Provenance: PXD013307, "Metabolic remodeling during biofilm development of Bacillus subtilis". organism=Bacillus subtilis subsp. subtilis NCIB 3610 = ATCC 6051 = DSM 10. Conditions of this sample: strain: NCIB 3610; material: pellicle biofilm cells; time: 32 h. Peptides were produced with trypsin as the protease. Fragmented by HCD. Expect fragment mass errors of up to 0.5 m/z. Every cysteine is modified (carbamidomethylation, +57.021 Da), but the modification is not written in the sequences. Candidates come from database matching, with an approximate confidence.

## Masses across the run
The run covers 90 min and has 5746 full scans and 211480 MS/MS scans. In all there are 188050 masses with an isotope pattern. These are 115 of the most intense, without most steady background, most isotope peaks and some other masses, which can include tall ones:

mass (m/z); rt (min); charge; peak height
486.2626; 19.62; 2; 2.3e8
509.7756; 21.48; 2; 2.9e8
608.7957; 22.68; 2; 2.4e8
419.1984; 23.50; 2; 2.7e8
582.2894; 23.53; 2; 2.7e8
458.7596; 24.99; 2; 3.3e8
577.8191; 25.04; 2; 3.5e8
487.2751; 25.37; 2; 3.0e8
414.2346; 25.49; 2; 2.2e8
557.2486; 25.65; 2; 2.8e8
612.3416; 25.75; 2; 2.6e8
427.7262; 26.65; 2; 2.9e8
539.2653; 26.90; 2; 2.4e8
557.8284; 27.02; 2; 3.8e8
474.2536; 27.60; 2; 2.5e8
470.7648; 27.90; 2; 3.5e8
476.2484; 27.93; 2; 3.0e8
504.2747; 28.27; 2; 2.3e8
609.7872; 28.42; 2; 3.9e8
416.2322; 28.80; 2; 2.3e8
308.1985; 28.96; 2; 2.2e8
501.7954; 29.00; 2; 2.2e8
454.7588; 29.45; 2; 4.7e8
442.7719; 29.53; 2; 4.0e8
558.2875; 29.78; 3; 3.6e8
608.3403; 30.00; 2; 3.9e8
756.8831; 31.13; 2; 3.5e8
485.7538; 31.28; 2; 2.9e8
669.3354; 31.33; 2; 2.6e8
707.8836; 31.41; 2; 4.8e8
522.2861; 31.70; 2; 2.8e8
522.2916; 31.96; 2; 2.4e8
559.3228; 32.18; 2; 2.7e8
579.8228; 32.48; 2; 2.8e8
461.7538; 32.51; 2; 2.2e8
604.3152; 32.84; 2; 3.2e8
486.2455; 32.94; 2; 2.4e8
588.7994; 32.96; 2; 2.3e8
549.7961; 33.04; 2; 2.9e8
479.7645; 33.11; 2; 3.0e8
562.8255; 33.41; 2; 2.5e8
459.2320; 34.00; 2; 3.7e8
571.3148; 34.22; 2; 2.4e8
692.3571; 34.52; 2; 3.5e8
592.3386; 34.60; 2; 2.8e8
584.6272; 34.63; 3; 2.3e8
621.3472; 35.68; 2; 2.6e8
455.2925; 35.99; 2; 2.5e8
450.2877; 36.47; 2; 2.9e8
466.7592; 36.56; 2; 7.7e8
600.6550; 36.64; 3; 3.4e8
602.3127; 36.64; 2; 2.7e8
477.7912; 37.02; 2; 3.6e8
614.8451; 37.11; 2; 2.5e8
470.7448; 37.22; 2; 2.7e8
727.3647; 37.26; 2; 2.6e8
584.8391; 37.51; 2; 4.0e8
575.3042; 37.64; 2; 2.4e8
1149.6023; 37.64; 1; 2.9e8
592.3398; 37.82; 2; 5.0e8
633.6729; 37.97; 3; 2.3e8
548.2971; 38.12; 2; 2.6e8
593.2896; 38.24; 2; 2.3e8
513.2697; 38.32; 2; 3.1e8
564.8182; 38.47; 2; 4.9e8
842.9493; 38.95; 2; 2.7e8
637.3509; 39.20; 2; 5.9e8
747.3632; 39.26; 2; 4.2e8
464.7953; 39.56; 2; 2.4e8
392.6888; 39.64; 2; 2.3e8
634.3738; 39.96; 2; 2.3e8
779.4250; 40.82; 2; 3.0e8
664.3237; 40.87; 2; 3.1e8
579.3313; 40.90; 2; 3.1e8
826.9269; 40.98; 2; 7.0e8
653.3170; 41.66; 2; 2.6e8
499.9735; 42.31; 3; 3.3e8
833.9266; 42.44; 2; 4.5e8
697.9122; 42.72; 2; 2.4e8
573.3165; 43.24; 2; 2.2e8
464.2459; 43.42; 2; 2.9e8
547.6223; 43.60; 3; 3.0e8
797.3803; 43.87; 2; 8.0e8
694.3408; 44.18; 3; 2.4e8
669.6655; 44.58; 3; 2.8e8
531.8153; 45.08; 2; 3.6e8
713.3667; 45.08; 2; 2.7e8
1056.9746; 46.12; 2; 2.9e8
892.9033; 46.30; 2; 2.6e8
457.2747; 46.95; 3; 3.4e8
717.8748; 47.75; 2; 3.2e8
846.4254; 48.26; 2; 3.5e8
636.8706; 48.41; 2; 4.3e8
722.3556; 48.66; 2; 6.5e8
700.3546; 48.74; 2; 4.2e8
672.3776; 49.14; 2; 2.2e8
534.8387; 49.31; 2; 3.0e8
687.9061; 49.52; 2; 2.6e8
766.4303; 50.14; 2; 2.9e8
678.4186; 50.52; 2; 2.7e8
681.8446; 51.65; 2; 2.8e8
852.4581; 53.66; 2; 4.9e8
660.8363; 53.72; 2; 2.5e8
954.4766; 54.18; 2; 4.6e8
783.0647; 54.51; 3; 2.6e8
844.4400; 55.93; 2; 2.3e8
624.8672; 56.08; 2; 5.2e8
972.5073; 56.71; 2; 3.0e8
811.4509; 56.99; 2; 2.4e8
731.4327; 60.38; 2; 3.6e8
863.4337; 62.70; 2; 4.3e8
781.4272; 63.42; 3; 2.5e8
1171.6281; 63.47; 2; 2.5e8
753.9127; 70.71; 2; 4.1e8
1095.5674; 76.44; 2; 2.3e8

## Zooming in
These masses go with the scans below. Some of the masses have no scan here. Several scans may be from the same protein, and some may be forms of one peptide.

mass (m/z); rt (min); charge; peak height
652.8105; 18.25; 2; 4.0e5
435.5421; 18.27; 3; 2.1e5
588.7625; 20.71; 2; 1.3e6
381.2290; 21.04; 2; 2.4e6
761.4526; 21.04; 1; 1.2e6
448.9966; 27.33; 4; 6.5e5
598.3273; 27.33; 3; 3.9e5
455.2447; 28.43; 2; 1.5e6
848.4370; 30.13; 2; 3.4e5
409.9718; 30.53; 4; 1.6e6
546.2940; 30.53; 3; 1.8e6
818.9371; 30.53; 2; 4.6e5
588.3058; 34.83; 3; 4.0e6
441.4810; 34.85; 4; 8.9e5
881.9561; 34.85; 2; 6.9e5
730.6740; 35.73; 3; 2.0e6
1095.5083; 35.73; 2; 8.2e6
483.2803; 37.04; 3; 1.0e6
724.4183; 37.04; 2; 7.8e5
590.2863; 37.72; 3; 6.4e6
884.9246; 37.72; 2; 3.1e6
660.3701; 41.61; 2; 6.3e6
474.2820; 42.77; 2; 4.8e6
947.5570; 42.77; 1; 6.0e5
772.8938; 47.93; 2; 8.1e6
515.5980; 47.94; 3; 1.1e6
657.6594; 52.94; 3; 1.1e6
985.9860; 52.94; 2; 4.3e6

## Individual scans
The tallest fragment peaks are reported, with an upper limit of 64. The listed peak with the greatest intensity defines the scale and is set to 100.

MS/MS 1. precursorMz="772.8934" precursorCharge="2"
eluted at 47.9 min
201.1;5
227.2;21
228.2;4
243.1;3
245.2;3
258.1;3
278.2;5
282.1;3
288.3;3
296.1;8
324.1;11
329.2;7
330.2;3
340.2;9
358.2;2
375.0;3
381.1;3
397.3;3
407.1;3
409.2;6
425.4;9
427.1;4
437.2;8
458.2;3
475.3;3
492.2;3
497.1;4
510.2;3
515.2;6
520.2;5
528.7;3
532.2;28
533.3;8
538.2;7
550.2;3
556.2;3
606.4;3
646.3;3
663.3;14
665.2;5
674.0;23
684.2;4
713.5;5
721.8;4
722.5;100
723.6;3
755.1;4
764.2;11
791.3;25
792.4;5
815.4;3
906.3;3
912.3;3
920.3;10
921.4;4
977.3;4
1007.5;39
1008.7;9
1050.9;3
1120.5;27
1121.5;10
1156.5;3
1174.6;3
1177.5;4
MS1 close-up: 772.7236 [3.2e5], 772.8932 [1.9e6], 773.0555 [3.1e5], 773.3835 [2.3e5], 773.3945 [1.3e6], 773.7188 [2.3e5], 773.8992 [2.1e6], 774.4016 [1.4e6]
Sequence: TPPELSEQMPFIR
P(correct): 0.99
Labelled peaks: 288.3 y2+, 532.2 y4+, 663.3 y5+, 791.3 y6+, 920.3 y7+, 1007.5 y8+, 1120.5 y9+, 674.0 y11++, 722.5 y12++, 296.1 b3+, 538.2 b5+, 515.2 y4-NH3+, 646.3 y5-NH3+, 278.2 b3-H2O+, 407.1 b4-H2O+, 520.2 b5-H2O+, 510.2 a5+, 533.3 y4+ iso1, 792.4 y6+ iso1, 921.4 y7+ iso1, 1121.5 y9+ iso1

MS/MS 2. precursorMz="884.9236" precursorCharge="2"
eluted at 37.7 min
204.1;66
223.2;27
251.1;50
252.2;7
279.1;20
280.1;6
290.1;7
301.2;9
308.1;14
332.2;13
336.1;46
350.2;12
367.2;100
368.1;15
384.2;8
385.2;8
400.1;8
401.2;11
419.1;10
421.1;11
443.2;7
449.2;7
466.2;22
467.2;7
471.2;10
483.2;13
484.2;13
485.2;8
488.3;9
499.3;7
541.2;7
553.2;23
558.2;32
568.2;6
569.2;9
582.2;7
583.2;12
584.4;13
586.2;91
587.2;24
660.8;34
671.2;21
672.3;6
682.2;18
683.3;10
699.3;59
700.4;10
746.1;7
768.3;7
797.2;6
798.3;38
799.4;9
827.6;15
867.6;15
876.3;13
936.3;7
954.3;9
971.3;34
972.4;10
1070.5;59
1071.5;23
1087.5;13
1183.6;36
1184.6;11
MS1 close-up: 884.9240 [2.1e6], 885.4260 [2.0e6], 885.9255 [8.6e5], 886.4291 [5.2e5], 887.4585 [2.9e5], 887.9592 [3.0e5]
Sequence: DYGLHIVSSDESVYGK
P(correct): 0.99
Labelled peaks: 204.1 y2+, 367.2 y3+, 466.2 y4+, 553.2 y5+, 682.2 y6+, 797.2 y7+, 971.3 y9+, 1070.5 y10+, 1183.6 y11+, 660.8 y12++, 746.1 y14++, 827.6 y15++, 279.1 b2+, 336.1 b3+, 586.2 b5+, 699.3 b6+, 798.3 b7+, 972.4 b9+, 1087.5 b10+, 350.2 y3-NH3+, 568.2 b5-H2O+, 569.2 b5-NH3+, 251.1 a2+, 308.1 a3+, 421.1 a4+, 558.2 a5+, 954.3 y9-NH3+ or b9-H2O+, 368.1 y3+ iso1, 467.2 y4+ iso1, 587.2 b5+ iso1, 683.3 y6+ iso1, 700.4 b6+ iso1, 799.4 b7+ iso1, 1071.5 y10+ iso1, 1184.6 y11+ iso1

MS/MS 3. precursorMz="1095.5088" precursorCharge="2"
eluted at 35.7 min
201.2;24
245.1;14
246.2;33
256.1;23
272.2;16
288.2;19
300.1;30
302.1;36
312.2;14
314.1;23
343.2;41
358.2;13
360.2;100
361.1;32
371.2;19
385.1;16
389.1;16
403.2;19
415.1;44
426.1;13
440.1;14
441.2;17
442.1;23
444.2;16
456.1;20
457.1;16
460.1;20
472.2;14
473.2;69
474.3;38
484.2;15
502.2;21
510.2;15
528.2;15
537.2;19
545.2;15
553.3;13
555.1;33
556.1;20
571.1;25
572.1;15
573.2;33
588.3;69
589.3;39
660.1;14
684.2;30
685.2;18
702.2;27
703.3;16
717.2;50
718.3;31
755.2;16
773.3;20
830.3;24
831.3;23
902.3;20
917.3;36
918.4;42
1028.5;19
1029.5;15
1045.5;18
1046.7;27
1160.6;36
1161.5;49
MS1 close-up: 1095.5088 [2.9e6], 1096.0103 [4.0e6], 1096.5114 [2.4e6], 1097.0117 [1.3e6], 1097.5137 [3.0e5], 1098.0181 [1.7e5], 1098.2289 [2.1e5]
Sequence: LGEDSAEAEQDQSLEDINVK
P(correct): 0.99
Labelled peaks: 246.2 y2+, 360.2 y3+, 473.2 y4+, 588.3 y5+, 717.2 y6+, 830.3 y7+, 917.3 y8+, 1045.5 y9+, 1160.6 y10+, 300.1 b3+, 415.1 b4+, 502.2 b5+, 573.2 b6+, 702.2 b7+, 773.3 b8+, 902.3 b9+, 343.2 y3-NH3+, 1028.5 y9-NH3+, 555.1 b6-H2O+, 684.2 b7-H2O+, 755.2 b8-H2O+, 272.2 a3+, 545.2 a6+, 361.1 y3+ iso1, 1029.5 y9-NH3+ iso1

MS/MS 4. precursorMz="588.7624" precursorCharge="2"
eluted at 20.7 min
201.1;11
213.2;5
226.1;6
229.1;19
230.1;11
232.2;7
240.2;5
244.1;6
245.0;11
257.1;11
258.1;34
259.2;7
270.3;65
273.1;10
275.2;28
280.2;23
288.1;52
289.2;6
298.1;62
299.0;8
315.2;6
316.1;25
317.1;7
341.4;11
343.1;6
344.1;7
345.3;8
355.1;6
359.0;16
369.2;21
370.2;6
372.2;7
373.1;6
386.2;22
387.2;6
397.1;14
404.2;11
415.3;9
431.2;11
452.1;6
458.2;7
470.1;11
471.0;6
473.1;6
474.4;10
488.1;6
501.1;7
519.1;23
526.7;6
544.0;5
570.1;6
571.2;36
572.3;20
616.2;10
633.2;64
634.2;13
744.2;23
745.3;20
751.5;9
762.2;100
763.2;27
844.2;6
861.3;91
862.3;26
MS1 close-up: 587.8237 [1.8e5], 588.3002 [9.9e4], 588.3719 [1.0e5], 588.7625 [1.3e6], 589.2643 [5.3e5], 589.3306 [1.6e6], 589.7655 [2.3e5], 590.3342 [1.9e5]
Sequence: EWVENDEQK
P(correct): 0.99
Labelled peaks: 404.2 y3+, 519.1 y4+, 633.2 y5+, 762.2 y6+, 861.3 y7+, 431.2 y7++, 316.1 b2+, 415.3 b3+, 257.1 y2-H2O+, 501.1 y4-H2O+, 744.2 y6-H2O+, 844.2 y7-NH3+, 298.1 b2-H2O+, 397.1 b3-H2O+, 288.1 a2+, 634.2 y5+ iso1, 763.2 y6+ iso1, 862.3 y7+ iso1

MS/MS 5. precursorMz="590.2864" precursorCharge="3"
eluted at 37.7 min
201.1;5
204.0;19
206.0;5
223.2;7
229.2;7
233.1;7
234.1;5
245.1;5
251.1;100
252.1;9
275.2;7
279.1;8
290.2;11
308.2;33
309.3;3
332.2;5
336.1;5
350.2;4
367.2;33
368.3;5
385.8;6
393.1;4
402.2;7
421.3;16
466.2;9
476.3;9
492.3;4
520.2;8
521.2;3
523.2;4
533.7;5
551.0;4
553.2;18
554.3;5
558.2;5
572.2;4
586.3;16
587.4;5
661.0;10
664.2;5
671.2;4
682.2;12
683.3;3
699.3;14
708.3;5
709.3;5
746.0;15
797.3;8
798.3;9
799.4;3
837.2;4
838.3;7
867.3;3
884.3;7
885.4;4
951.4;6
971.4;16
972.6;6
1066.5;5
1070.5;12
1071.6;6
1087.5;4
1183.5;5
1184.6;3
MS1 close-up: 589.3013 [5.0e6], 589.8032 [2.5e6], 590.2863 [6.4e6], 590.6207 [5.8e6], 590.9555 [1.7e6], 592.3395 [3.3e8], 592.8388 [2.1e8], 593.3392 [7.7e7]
Same neutral mass as scan 2, at another charge and at about the same time. Recurring here: scan 2's y5+, y6+, y7+, y9+, y10+, y11+, y12++ and y14++.
Sequence: DYGLHIVSSDESVYGK
P(correct): 0.99
Labelled peaks: 204.0 y2+, 367.2 y3+, 466.2 y4+, 553.2 y5+, 682.2 y6+, 797.3 y7+, 884.3 y8+, 971.4 y9+, 1070.5 y10+, 1183.5 y11+, 661.0 y12++, 746.0 y14++, 279.1 b2+, 336.1 b3+, 586.3 b5+, 699.3 b6+, 798.3 b7+, 1087.5 b10+, 251.1 a2+, 308.2 a3+, 368.3 y3+ iso1, 554.3 y5+ iso1, 587.4 b5+ iso1, 683.3 y6+ iso1, 799.4 b7+ iso1, 1071.6 y10+ iso1, 1184.6 y11+ iso1

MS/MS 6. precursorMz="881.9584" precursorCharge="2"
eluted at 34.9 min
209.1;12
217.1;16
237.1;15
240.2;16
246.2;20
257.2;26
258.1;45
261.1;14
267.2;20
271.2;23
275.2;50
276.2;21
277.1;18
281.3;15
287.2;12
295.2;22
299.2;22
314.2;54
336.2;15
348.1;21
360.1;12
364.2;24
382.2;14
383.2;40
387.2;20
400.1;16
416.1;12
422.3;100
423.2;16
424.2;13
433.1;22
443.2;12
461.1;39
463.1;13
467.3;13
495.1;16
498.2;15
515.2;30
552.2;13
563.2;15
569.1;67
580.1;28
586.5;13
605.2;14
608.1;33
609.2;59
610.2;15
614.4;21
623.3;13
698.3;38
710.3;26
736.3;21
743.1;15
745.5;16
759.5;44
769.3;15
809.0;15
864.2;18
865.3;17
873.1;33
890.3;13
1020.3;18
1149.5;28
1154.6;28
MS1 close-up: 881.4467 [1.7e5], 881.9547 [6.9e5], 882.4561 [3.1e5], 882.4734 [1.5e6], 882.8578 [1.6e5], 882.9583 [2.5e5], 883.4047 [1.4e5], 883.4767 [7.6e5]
Sequence: KGITDVEFYTPEHVK
P(correct): 0.99
Labelled peaks: 246.2 y2+, 383.2 y3+, 609.2 y5+, 710.3 y6+, 1149.5 y9+, 299.2 b3+, 400.1 b4+, 515.2 b5+, 614.4 b6+, 1154.6 b10+, 759.5 b13++, 281.3 b3-H2O+, 382.2 b4-H2O+, 498.2 b5-NH3+, 271.2 a3+, 809.0 b14++ or y14-H2O++, 873.1 prec-H2O++, 610.2 y5+ iso1

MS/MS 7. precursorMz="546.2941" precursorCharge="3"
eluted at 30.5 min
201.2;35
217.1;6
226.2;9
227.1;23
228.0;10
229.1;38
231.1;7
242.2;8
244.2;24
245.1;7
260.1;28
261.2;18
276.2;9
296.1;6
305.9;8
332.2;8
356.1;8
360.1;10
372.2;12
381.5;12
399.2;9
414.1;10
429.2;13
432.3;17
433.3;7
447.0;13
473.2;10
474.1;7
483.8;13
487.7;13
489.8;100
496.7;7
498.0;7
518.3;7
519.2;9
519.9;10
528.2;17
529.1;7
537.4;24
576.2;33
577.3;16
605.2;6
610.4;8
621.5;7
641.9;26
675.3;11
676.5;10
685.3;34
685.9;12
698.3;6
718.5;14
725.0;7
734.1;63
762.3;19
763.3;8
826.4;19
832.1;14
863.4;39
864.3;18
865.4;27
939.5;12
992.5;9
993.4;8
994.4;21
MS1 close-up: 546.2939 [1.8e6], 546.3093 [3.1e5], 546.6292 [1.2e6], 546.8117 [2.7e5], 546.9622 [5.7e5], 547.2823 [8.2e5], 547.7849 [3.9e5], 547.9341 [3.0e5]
Sequence: AVPSEDVLSEHLGRK
P(correct): 0.99
Labelled peaks: 360.1 y3+, 473.2 y4+, 610.4 y5+, 305.9 y5++, 826.4 y7+, 414.1 y7++, 939.5 y8+, 519.9 y9++, 641.9 y11++, 685.3 y12++, 734.1 y13++, 489.8 y13+++, 698.3 b7+, 725.0 y13-H2O++

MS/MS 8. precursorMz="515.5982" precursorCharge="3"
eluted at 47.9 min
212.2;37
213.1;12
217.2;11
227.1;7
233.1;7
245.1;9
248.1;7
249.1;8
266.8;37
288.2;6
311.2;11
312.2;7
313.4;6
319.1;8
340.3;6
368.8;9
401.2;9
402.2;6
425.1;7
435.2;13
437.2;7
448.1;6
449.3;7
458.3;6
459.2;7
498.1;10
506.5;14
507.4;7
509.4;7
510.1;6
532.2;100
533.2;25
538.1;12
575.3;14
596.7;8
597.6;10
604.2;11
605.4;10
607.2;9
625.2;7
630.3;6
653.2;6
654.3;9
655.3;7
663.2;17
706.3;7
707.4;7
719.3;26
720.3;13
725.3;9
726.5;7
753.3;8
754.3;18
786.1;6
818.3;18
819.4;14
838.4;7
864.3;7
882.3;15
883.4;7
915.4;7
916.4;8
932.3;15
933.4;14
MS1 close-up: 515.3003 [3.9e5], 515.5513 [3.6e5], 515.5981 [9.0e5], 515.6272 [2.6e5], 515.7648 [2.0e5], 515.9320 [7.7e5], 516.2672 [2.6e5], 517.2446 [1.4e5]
Same neutral mass as scan 1, in a different charge state and at about the same time. The peaks in common include that scan's b5+, y2+, y4+ and y5+.
Sequence: TPPELSEQMPFIR
P(correct): 0.99
Labelled peaks: 288.2 y2+, 435.2 y3+, 532.2 y4+, 266.8 y4++, 663.2 y5+, 425.1 b4+, 538.1 b5+, 754.3 b7+, 882.3 b8+, 607.2 b6-H2O+, 368.8 b7-H2O++, 864.3 b8-H2O+, 498.1 b9-H2O++, 533.2 y4+ iso1, 883.4 b8+ iso1

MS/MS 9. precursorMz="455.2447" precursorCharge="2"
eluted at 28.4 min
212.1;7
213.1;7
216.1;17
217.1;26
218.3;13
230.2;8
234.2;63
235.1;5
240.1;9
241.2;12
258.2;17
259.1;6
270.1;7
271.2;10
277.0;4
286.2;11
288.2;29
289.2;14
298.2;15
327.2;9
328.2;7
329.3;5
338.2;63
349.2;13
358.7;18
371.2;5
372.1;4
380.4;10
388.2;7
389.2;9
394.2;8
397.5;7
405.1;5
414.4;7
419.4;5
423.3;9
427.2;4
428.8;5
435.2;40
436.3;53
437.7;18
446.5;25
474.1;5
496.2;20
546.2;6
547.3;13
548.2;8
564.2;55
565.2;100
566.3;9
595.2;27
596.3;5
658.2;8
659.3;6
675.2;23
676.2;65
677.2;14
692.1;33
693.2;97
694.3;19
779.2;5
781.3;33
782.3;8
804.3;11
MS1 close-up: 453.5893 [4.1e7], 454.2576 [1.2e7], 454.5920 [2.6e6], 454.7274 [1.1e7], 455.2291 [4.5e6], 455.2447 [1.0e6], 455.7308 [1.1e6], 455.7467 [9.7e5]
Sequence: KWVFDSK
P(correct): 0.95
Labelled peaks: 234.2 y2+, 349.2 y3+, 496.2 y4+, 595.2 y5+, 781.3 y6+, 676.2 b5+, 217.1 y2-NH3+, 658.2 b5-H2O+, 298.2 b2-NH3+ or y5++, 596.3 y5+ iso1, 677.2 b5+ iso1, 782.3 y6+ iso1

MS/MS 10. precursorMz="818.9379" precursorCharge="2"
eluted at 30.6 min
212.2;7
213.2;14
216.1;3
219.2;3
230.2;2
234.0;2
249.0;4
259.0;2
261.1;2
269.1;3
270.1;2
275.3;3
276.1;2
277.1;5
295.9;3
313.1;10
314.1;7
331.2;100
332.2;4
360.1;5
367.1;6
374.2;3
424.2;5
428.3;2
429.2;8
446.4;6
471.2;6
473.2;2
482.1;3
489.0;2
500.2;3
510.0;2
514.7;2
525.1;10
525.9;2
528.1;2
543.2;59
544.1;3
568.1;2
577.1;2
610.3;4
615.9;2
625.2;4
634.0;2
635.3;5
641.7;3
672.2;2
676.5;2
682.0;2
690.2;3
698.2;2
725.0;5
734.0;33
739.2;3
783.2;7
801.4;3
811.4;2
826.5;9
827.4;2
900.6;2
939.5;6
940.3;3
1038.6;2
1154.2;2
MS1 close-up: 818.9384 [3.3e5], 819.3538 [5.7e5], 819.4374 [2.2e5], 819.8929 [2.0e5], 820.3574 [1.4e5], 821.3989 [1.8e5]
Same neutral mass as scan 7, at another charge and at about the same time. Recurring here: that scan's b7+, y3+, y4+, y5+, y7+, y8+ and y13++.
Sequence: AVPSEDVLSEHLGRK
P(correct): 0.99
Labelled peaks: 360.1 y3+, 473.2 y4+, 610.3 y5+, 739.2 y6+, 826.5 y7+, 939.5 y8+, 1038.6 y9+, 734.0 y13++, 698.2 b7+, 811.4 b8+, 827.4 y7+ iso1, 940.3 y8+ iso1

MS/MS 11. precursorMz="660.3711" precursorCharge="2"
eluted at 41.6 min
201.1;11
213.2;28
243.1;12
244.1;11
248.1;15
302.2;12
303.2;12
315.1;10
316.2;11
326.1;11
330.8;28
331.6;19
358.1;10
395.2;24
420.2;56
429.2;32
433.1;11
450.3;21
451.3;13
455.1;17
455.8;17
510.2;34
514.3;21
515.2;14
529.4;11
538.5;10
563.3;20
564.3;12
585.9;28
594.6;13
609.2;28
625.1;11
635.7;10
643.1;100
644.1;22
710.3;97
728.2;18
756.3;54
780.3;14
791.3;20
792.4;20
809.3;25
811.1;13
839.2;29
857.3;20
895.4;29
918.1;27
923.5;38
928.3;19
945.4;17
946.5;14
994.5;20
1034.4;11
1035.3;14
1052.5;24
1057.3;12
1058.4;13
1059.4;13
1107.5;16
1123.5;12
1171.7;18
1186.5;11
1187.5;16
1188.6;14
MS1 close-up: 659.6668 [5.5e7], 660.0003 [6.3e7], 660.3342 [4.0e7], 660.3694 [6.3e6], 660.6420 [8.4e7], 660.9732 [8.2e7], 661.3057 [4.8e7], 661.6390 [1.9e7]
Sequence: LVLVDGNSLAYR
P(correct): 0.60
Labelled peaks: 609.2 y5+, 895.4 y8+, 994.5 y9+, 1107.5 y10+, 213.2 b2+, 326.1 b3+, 780.3 y7+ or b8-H2O+

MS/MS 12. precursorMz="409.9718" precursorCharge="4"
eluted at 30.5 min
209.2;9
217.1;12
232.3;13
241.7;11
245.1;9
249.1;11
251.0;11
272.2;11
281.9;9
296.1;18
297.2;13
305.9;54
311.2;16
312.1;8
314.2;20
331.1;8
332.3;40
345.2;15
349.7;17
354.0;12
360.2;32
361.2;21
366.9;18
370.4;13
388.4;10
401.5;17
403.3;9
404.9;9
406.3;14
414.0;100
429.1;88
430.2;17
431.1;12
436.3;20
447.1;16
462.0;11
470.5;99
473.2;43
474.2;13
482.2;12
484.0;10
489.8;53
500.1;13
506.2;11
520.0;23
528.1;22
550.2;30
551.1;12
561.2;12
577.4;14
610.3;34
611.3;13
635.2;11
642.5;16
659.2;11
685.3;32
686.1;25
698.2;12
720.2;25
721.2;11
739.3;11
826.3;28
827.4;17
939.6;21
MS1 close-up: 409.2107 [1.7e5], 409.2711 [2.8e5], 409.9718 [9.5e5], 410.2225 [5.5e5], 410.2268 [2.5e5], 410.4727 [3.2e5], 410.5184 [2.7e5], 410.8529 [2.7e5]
The same neutral mass as scan 7, at another charge and at about the same time. The peaks in common include that scan's y5+, y5++, y7+, y7++, y8+, y9++, y12++ and y13+++.
Sequence: AVPSEDVLSEHLGRK
P(correct): 0.99
Labelled peaks: 360.2 y3+, 473.2 y4+, 610.3 y5+, 305.9 y5++, 739.3 y6+, 826.3 y7+, 414.0 y7++, 939.6 y8+, 470.5 y8++, 520.0 y9++, 577.4 y10++, 685.3 y12++, 489.8 y13+++, 484.0 b5+, 698.2 b7+, 349.7 b7++, 406.3 b8++, 474.2 y4+ iso1, 611.3 y5+ iso1, 827.4 y7+ iso1

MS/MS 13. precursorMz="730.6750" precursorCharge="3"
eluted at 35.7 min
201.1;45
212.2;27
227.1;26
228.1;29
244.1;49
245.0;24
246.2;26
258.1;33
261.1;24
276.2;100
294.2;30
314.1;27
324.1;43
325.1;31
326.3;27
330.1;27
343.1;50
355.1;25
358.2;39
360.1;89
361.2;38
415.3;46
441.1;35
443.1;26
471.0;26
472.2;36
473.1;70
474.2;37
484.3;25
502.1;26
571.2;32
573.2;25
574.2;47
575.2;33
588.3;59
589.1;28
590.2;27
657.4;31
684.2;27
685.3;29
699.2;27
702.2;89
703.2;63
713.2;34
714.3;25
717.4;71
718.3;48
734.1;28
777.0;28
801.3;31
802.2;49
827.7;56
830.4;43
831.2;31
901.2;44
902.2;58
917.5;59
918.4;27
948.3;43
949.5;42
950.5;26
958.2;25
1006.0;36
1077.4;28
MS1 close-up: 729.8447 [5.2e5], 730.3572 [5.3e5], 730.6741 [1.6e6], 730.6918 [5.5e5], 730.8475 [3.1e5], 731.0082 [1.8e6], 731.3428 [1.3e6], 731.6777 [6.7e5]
Same neutral mass as scan 3, at another charge and at about the same time. Shared peaks include scan 3's b9+, y2+, y3+, y4+, y5+, y6+, y7+ and y8+.
Sequence: LGEDSAEAEQDQSLEDINVK
P(correct): 0.99
Labelled peaks: 246.2 y2+, 360.1 y3+, 473.1 y4+, 588.3 y5+, 717.4 y6+, 830.4 y7+, 917.5 y8+, 415.3 b4+, 502.1 b5+, 702.2 b7+, 902.2 b9+, 802.2 b15++, 228.1 y2-H2O+, 699.2 y6-H2O+, 684.2 b7-H2O+, 573.2 b6+ or b11++, 589.1 y5+ iso1, 918.4 y8+ iso1

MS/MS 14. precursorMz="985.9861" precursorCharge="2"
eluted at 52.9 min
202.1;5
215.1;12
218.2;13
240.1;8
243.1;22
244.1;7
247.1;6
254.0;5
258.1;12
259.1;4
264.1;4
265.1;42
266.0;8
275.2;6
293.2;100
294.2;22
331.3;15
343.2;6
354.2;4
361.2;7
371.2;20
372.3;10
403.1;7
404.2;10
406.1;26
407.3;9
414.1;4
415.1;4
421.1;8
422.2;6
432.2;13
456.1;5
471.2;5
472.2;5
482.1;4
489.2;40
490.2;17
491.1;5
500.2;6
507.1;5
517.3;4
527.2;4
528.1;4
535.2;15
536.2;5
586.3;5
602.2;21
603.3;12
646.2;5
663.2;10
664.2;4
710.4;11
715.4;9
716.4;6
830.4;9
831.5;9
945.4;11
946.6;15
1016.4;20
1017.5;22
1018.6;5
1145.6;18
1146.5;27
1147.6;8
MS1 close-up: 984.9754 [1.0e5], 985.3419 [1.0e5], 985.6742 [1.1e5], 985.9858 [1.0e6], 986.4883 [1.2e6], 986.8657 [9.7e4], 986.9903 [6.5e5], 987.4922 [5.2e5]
Sequence: YELEQYEADDIIGTLAK
P(correct): 0.99
Labelled peaks: 218.2 y2+, 331.3 y3+, 432.2 y4+, 489.2 y5+, 602.2 y6+, 715.4 y7+, 830.4 y8+, 945.4 y9+, 1016.4 y10+, 1145.6 y11+, 293.2 b2+, 406.1 b3+, 535.2 b4+, 663.2 b5+, 471.2 y5-H2O+, 472.2 y5-NH3+, 275.2 b2-H2O+, 646.2 b5-NH3+, 265.1 a2+, 507.1 a4+, 407.3 b3+ iso1, 490.2 y5+ iso1, 536.2 b4+ iso1, 664.2 b5+ iso1

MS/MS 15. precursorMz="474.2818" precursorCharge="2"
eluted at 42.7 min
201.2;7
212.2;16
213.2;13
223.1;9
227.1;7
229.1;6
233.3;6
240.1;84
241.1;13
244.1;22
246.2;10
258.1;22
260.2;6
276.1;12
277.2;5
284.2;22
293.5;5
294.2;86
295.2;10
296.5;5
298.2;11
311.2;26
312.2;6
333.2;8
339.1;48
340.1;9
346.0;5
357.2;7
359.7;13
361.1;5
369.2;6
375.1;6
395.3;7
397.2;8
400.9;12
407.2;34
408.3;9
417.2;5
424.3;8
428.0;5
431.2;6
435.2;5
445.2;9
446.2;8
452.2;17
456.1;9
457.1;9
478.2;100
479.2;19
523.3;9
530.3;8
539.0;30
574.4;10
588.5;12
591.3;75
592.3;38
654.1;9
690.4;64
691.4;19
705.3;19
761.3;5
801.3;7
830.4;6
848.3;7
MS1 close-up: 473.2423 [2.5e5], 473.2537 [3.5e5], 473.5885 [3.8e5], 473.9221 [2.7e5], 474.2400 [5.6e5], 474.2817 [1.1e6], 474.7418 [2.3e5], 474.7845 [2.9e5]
Sequence: EQVIAIFK
P(correct): 0.99
Labelled peaks: 294.2 y2+, 407.2 y3+, 478.2 y4+, 591.3 y5+, 690.4 y6+, 258.1 b2+, 357.2 b3+, 801.3 b7+, 276.1 y2-H2O+, 339.1 b3-H2O+, 452.2 b4-H2O+, 523.3 b5-H2O+, 240.1 b2-H2O+ or y4++, 408.3 y3+ iso1, 479.2 y4+ iso1, 592.3 y5+ iso1, 691.4 y6+ iso1

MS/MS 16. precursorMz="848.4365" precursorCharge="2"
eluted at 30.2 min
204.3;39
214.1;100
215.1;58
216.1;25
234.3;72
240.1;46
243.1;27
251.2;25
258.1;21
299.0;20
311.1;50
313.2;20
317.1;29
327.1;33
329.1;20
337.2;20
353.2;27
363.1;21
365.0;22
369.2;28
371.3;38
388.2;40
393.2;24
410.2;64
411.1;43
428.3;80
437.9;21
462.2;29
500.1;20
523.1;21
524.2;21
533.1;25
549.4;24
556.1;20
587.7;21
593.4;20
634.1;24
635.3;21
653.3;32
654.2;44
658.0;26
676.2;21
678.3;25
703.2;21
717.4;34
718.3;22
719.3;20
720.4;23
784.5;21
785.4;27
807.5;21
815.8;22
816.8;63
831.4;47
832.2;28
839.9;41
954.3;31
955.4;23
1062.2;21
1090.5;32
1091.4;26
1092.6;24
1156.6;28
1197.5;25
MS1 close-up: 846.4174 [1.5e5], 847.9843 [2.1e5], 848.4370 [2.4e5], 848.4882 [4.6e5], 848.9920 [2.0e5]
Sequence: EKLEEFKDQALMSK
P(correct): 0.90
Labelled peaks: 234.3 y2+, 365.0 y3+, 549.4 y5+, 258.1 b2+, 371.3 b3+, 500.1 b4+, 240.1 b2-H2O+, 353.2 b3-H2O+, 839.9 prec-H2O++

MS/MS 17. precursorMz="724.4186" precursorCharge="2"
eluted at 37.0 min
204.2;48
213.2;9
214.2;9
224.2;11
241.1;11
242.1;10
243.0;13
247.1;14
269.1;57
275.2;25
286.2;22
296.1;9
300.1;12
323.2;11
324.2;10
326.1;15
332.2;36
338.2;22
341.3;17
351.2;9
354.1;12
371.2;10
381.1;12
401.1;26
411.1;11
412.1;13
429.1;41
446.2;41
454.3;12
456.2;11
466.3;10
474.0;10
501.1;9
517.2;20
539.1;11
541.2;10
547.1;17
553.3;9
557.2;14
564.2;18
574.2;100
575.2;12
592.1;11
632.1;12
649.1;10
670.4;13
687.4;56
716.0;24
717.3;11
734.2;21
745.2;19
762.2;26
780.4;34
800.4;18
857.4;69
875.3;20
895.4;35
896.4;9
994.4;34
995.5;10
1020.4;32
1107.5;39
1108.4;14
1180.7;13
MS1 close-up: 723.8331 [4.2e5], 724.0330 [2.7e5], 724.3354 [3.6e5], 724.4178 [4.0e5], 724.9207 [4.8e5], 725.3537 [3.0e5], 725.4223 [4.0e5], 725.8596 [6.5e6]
Sequence: KLVLVDGNSLAYR
P(correct): 0.99
Labelled peaks: 338.2 y2+, 780.4 y7+, 895.4 y8+, 994.4 y9+, 1107.5 y10+, 242.1 b2+, 341.3 b3+, 454.3 b4+, 553.3 b5+, 224.2 b2-H2O+, 323.2 b3-H2O+, 896.4 y8+ iso1, 995.5 y9+ iso1, 1108.4 y10+ iso1

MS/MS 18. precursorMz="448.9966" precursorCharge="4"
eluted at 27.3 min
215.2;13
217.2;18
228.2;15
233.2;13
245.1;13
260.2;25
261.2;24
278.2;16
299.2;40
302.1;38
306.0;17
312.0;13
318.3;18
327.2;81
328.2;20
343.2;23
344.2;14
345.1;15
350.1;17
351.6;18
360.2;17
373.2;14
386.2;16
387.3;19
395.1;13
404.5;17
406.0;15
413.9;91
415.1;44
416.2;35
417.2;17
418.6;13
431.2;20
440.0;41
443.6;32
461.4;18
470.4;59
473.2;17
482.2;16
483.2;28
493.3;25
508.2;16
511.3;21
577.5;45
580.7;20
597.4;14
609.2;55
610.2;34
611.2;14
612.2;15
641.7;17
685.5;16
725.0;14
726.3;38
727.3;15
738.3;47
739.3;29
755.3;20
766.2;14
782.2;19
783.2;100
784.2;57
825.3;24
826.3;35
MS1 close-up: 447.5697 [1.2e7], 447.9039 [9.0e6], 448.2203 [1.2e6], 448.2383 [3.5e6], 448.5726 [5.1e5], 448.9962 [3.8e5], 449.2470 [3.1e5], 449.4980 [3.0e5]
Relative to scan 10, this peptide measures about 156.10 Da heavier. Recurring here: scan 10's y3+, y4+ and y7+.
Sequence: RAVPSEDVLSEHLGRK
P(correct): 0.99
Labelled peaks: 360.2 y3+, 473.2 y4+, 826.3 y7+, 413.9 y7++, 470.4 y8++, 577.5 y10++, 641.7 y11++, 685.5 y12++, 783.2 y14++, 228.2 b2+, 327.2 b3+, 511.3 b5+, 755.3 b7+, 493.3 b5-H2O+, 299.2 a3+

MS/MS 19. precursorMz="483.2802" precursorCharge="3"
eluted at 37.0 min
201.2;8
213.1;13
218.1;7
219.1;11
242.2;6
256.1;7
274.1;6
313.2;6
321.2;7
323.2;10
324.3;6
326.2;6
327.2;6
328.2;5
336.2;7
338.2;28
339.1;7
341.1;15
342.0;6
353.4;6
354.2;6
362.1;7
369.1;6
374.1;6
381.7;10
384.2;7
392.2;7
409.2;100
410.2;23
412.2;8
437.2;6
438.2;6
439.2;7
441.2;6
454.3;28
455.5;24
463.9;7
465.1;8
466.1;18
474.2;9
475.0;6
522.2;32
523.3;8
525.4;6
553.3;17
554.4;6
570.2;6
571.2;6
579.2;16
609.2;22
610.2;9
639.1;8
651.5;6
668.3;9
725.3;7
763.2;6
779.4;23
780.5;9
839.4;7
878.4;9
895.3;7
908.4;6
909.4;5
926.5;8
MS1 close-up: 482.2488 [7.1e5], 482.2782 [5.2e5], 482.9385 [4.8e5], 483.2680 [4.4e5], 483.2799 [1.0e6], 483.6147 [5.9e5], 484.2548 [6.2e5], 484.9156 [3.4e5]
The same neutral mass as scan 17, in a different charge state and at about the same time. The peaks in common include scan 17's b2+, b3+, b4+, b5+, y2+ and y8+.
Sequence: KLVLVDGNSLAYR
P(correct): 0.99
Labelled peaks: 338.2 y2+, 409.2 y3+, 522.2 y4+, 609.2 y5+, 362.1 y6++, 895.3 y8+, 242.2 b2+, 341.1 b3+, 454.3 b4+, 553.3 b5+, 668.3 b6+, 725.3 b7+, 839.4 b8+, 926.5 b9+, 392.2 y3-NH3+, 381.7 y7-H2O++, 878.4 y8-NH3+, 323.2 b3-H2O+, 313.2 a3+, 410.2 y3+ iso1, 523.3 y4+ iso1, 610.2 y5+ iso1

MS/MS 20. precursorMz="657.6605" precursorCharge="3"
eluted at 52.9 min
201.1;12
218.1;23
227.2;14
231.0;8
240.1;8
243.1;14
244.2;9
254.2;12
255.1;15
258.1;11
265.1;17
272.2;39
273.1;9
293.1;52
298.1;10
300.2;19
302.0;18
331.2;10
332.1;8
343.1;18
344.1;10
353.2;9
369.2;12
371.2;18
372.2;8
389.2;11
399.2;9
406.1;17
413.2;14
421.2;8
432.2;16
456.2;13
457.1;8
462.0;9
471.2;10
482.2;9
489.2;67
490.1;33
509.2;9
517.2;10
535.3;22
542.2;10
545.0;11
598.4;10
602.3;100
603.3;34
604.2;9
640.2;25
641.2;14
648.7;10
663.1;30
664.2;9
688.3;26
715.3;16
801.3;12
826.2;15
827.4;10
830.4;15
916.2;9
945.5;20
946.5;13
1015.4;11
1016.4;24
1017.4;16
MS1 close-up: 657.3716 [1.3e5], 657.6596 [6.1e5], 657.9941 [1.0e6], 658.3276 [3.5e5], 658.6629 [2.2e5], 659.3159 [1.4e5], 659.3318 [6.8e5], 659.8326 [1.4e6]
Same neutral mass as scan 14, in a different charge state and at about the same time. Shared peaks include that scan's y3+, y4+, y5+, y6+, y7+, y8+, y9+ and y10+.
Sequence: YELEQYEADDIIGTLAK
P(correct): 0.99
Labelled peaks: 218.1 y2+, 331.2 y3+, 432.2 y4+, 489.2 y5+, 602.3 y6+, 715.3 y7+, 830.4 y8+, 945.5 y9+, 1016.4 y10+, 509.2 y10++, 293.1 b2+, 406.1 b3+, 826.2 b6+, 201.1 y2-NH3+, 471.2 y5-H2O+, 517.2 b4-H2O+, 603.3 y6+ iso1, 827.4 b6+ iso1, 946.5 y9+ iso1, 1017.4 y10+ iso1

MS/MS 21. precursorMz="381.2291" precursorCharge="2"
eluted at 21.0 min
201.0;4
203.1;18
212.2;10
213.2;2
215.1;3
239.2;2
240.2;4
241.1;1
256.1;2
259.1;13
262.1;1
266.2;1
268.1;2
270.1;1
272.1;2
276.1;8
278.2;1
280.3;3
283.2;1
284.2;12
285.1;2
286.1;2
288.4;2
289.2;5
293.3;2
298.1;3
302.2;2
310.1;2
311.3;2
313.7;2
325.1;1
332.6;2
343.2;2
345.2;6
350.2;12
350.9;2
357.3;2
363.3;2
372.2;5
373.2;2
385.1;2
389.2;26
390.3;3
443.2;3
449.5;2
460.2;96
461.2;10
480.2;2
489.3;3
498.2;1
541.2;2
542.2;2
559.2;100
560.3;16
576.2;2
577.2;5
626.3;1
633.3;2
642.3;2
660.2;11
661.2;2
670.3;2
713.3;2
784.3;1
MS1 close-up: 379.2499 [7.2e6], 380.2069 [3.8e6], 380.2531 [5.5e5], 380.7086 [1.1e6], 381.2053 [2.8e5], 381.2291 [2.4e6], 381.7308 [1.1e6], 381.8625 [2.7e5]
Sequence: TTVAITR
P(correct): 0.99
Labelled peaks: 276.1 y2+, 389.2 y3+, 460.2 y4+, 559.2 y5+, 280.3 y5++, 660.2 y6+, 203.1 b2+, 302.2 b3+, 259.1 y2-NH3+, 443.2 y4-NH3+, 284.2 b3-H2O+, 345.2 a4+, 390.3 y3+ iso1, 461.2 y4+ iso1, 560.3 y5+ iso1, 661.2 y6+ iso1

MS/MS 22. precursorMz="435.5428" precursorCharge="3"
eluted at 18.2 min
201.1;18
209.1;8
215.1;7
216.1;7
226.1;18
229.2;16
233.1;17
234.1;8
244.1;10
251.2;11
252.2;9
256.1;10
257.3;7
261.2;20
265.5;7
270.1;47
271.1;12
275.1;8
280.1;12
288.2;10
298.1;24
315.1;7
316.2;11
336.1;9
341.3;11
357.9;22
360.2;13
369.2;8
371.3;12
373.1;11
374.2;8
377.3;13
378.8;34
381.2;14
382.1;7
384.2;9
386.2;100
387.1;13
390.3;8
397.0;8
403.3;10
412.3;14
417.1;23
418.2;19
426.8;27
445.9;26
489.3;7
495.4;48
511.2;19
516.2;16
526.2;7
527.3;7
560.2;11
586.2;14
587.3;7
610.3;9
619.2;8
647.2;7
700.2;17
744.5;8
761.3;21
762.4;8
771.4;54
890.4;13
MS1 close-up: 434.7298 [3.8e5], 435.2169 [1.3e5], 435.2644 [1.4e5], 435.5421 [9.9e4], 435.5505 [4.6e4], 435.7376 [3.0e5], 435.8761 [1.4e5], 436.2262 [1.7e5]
Relative to scan 4, this peptide measures about 128.10 Da heavier. Shared peaks include that scan's b2+. Shifted by that mass, divided by the ion's charge: scan 4's y4+ to 647.2 (y5+ here), y5+ to 761.3 (y6+ here), y6+ to 890.4 (y7+ here), y7++ to 495.4 (y8++ here).
Sequence: EWVENDEQKK
P(correct): 0.99
Labelled peaks: 275.1 y2+, 403.3 y3+, 647.2 y5+, 761.3 y6+, 381.2 y6++, 890.4 y7+, 445.9 y7++, 495.4 y8++, 316.2 b2+, 386.2 y3-NH3+, 298.1 b2-H2O+, 526.2 b4-H2O+, 288.2 a2+, 387.1 y3-NH3+ iso1, 762.4 y6+ iso1

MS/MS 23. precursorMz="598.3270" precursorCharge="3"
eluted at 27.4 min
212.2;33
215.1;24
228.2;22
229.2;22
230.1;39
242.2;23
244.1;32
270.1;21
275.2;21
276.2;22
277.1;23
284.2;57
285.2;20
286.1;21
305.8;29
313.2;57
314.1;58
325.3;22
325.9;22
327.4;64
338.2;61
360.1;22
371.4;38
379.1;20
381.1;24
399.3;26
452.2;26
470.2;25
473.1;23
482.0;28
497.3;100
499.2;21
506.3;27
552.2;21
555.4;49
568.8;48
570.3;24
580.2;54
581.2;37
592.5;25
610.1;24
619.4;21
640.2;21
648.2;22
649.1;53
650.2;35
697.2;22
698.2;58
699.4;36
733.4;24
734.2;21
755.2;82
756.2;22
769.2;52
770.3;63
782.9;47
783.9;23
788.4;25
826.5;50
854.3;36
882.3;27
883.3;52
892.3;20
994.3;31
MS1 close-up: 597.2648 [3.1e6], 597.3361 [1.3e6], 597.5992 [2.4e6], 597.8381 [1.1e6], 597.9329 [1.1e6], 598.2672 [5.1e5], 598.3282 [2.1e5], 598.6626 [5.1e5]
Same neutral mass as scan 18, at another charge and at about the same time. Recurring here: scan 18's b2+, b3+, b7+, y3+, y4+, y7+ and y8++.
Sequence: RAVPSEDVLSEHLGRK
P(correct): 0.99
Labelled peaks: 360.1 y3+, 473.1 y4+, 305.8 y5++, 826.5 y7+, 470.2 y8++, 314.1 y8+++, 228.2 b2+, 327.4 b3+, 640.2 b6+, 755.2 b7+, 854.3 b8+, 286.1 y2-NH3+, 756.2 b7+ iso1

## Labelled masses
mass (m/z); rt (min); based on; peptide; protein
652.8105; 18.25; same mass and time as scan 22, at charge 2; EWVENDEQKK; polA
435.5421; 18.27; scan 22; EWVENDEQKK; polA
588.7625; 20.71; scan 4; EWVENDEQK; polA
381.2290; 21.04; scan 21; TTVAITR; polA
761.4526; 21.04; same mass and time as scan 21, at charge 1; TTVAITR; polA
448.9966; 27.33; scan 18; RAVPSEDVLSEHLGRK; polA
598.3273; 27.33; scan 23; RAVPSEDVLSEHLGRK; polA
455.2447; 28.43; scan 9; KWVFDSK; polA
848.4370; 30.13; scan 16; EKLEEFKDQALMSK; polA
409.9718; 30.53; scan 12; AVPSEDVLSEHLGRK; polA
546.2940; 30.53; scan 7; AVPSEDVLSEHLGRK; polA
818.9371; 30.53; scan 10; AVPSEDVLSEHLGRK; polA
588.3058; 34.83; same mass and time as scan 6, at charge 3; KGITDVEFYTPEHVK; polA
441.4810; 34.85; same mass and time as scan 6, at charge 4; KGITDVEFYTPEHVK; polA
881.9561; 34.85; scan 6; KGITDVEFYTPEHVK; polA
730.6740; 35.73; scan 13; LGEDSAEAEQDQSLEDINVK; polA
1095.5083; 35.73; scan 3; LGEDSAEAEQDQSLEDINVK; polA
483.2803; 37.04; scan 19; KLVLVDGNSLAYR; polA
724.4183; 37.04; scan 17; KLVLVDGNSLAYR; polA
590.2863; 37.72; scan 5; DYGLHIVSSDESVYGK; polA
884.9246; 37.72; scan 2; DYGLHIVSSDESVYGK; polA
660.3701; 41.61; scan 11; LVLVDGNSLAYR (uncertain); polA, if the peptide is right
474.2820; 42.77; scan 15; EQVIAIFK; polA
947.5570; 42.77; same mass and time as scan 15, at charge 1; EQVIAIFK; polA
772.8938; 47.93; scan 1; TPPELSEQMPFIR; polA
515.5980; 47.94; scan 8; TPPELSEQMPFIR; polA
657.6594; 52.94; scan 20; YELEQYEADDIIGTLAK; polA
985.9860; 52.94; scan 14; YELEQYEADDIIGTLAK; polA

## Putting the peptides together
- Scans 1, 2, 3, 4, 5, 6, 7, 8, 9, 10, 12, 13, 14, 15, 16, 17, 18, 19, 20, 21, 22 and 23: 14 peptides of DNA polymerase I (polA, O34996). These scans cover residues 6-18, 82-94, 105-121, 147-168, 230-243, 269-276, 287-306, 363-378, 420-435 and 439-454 of its 880 residues. Scan 11 may belong here too.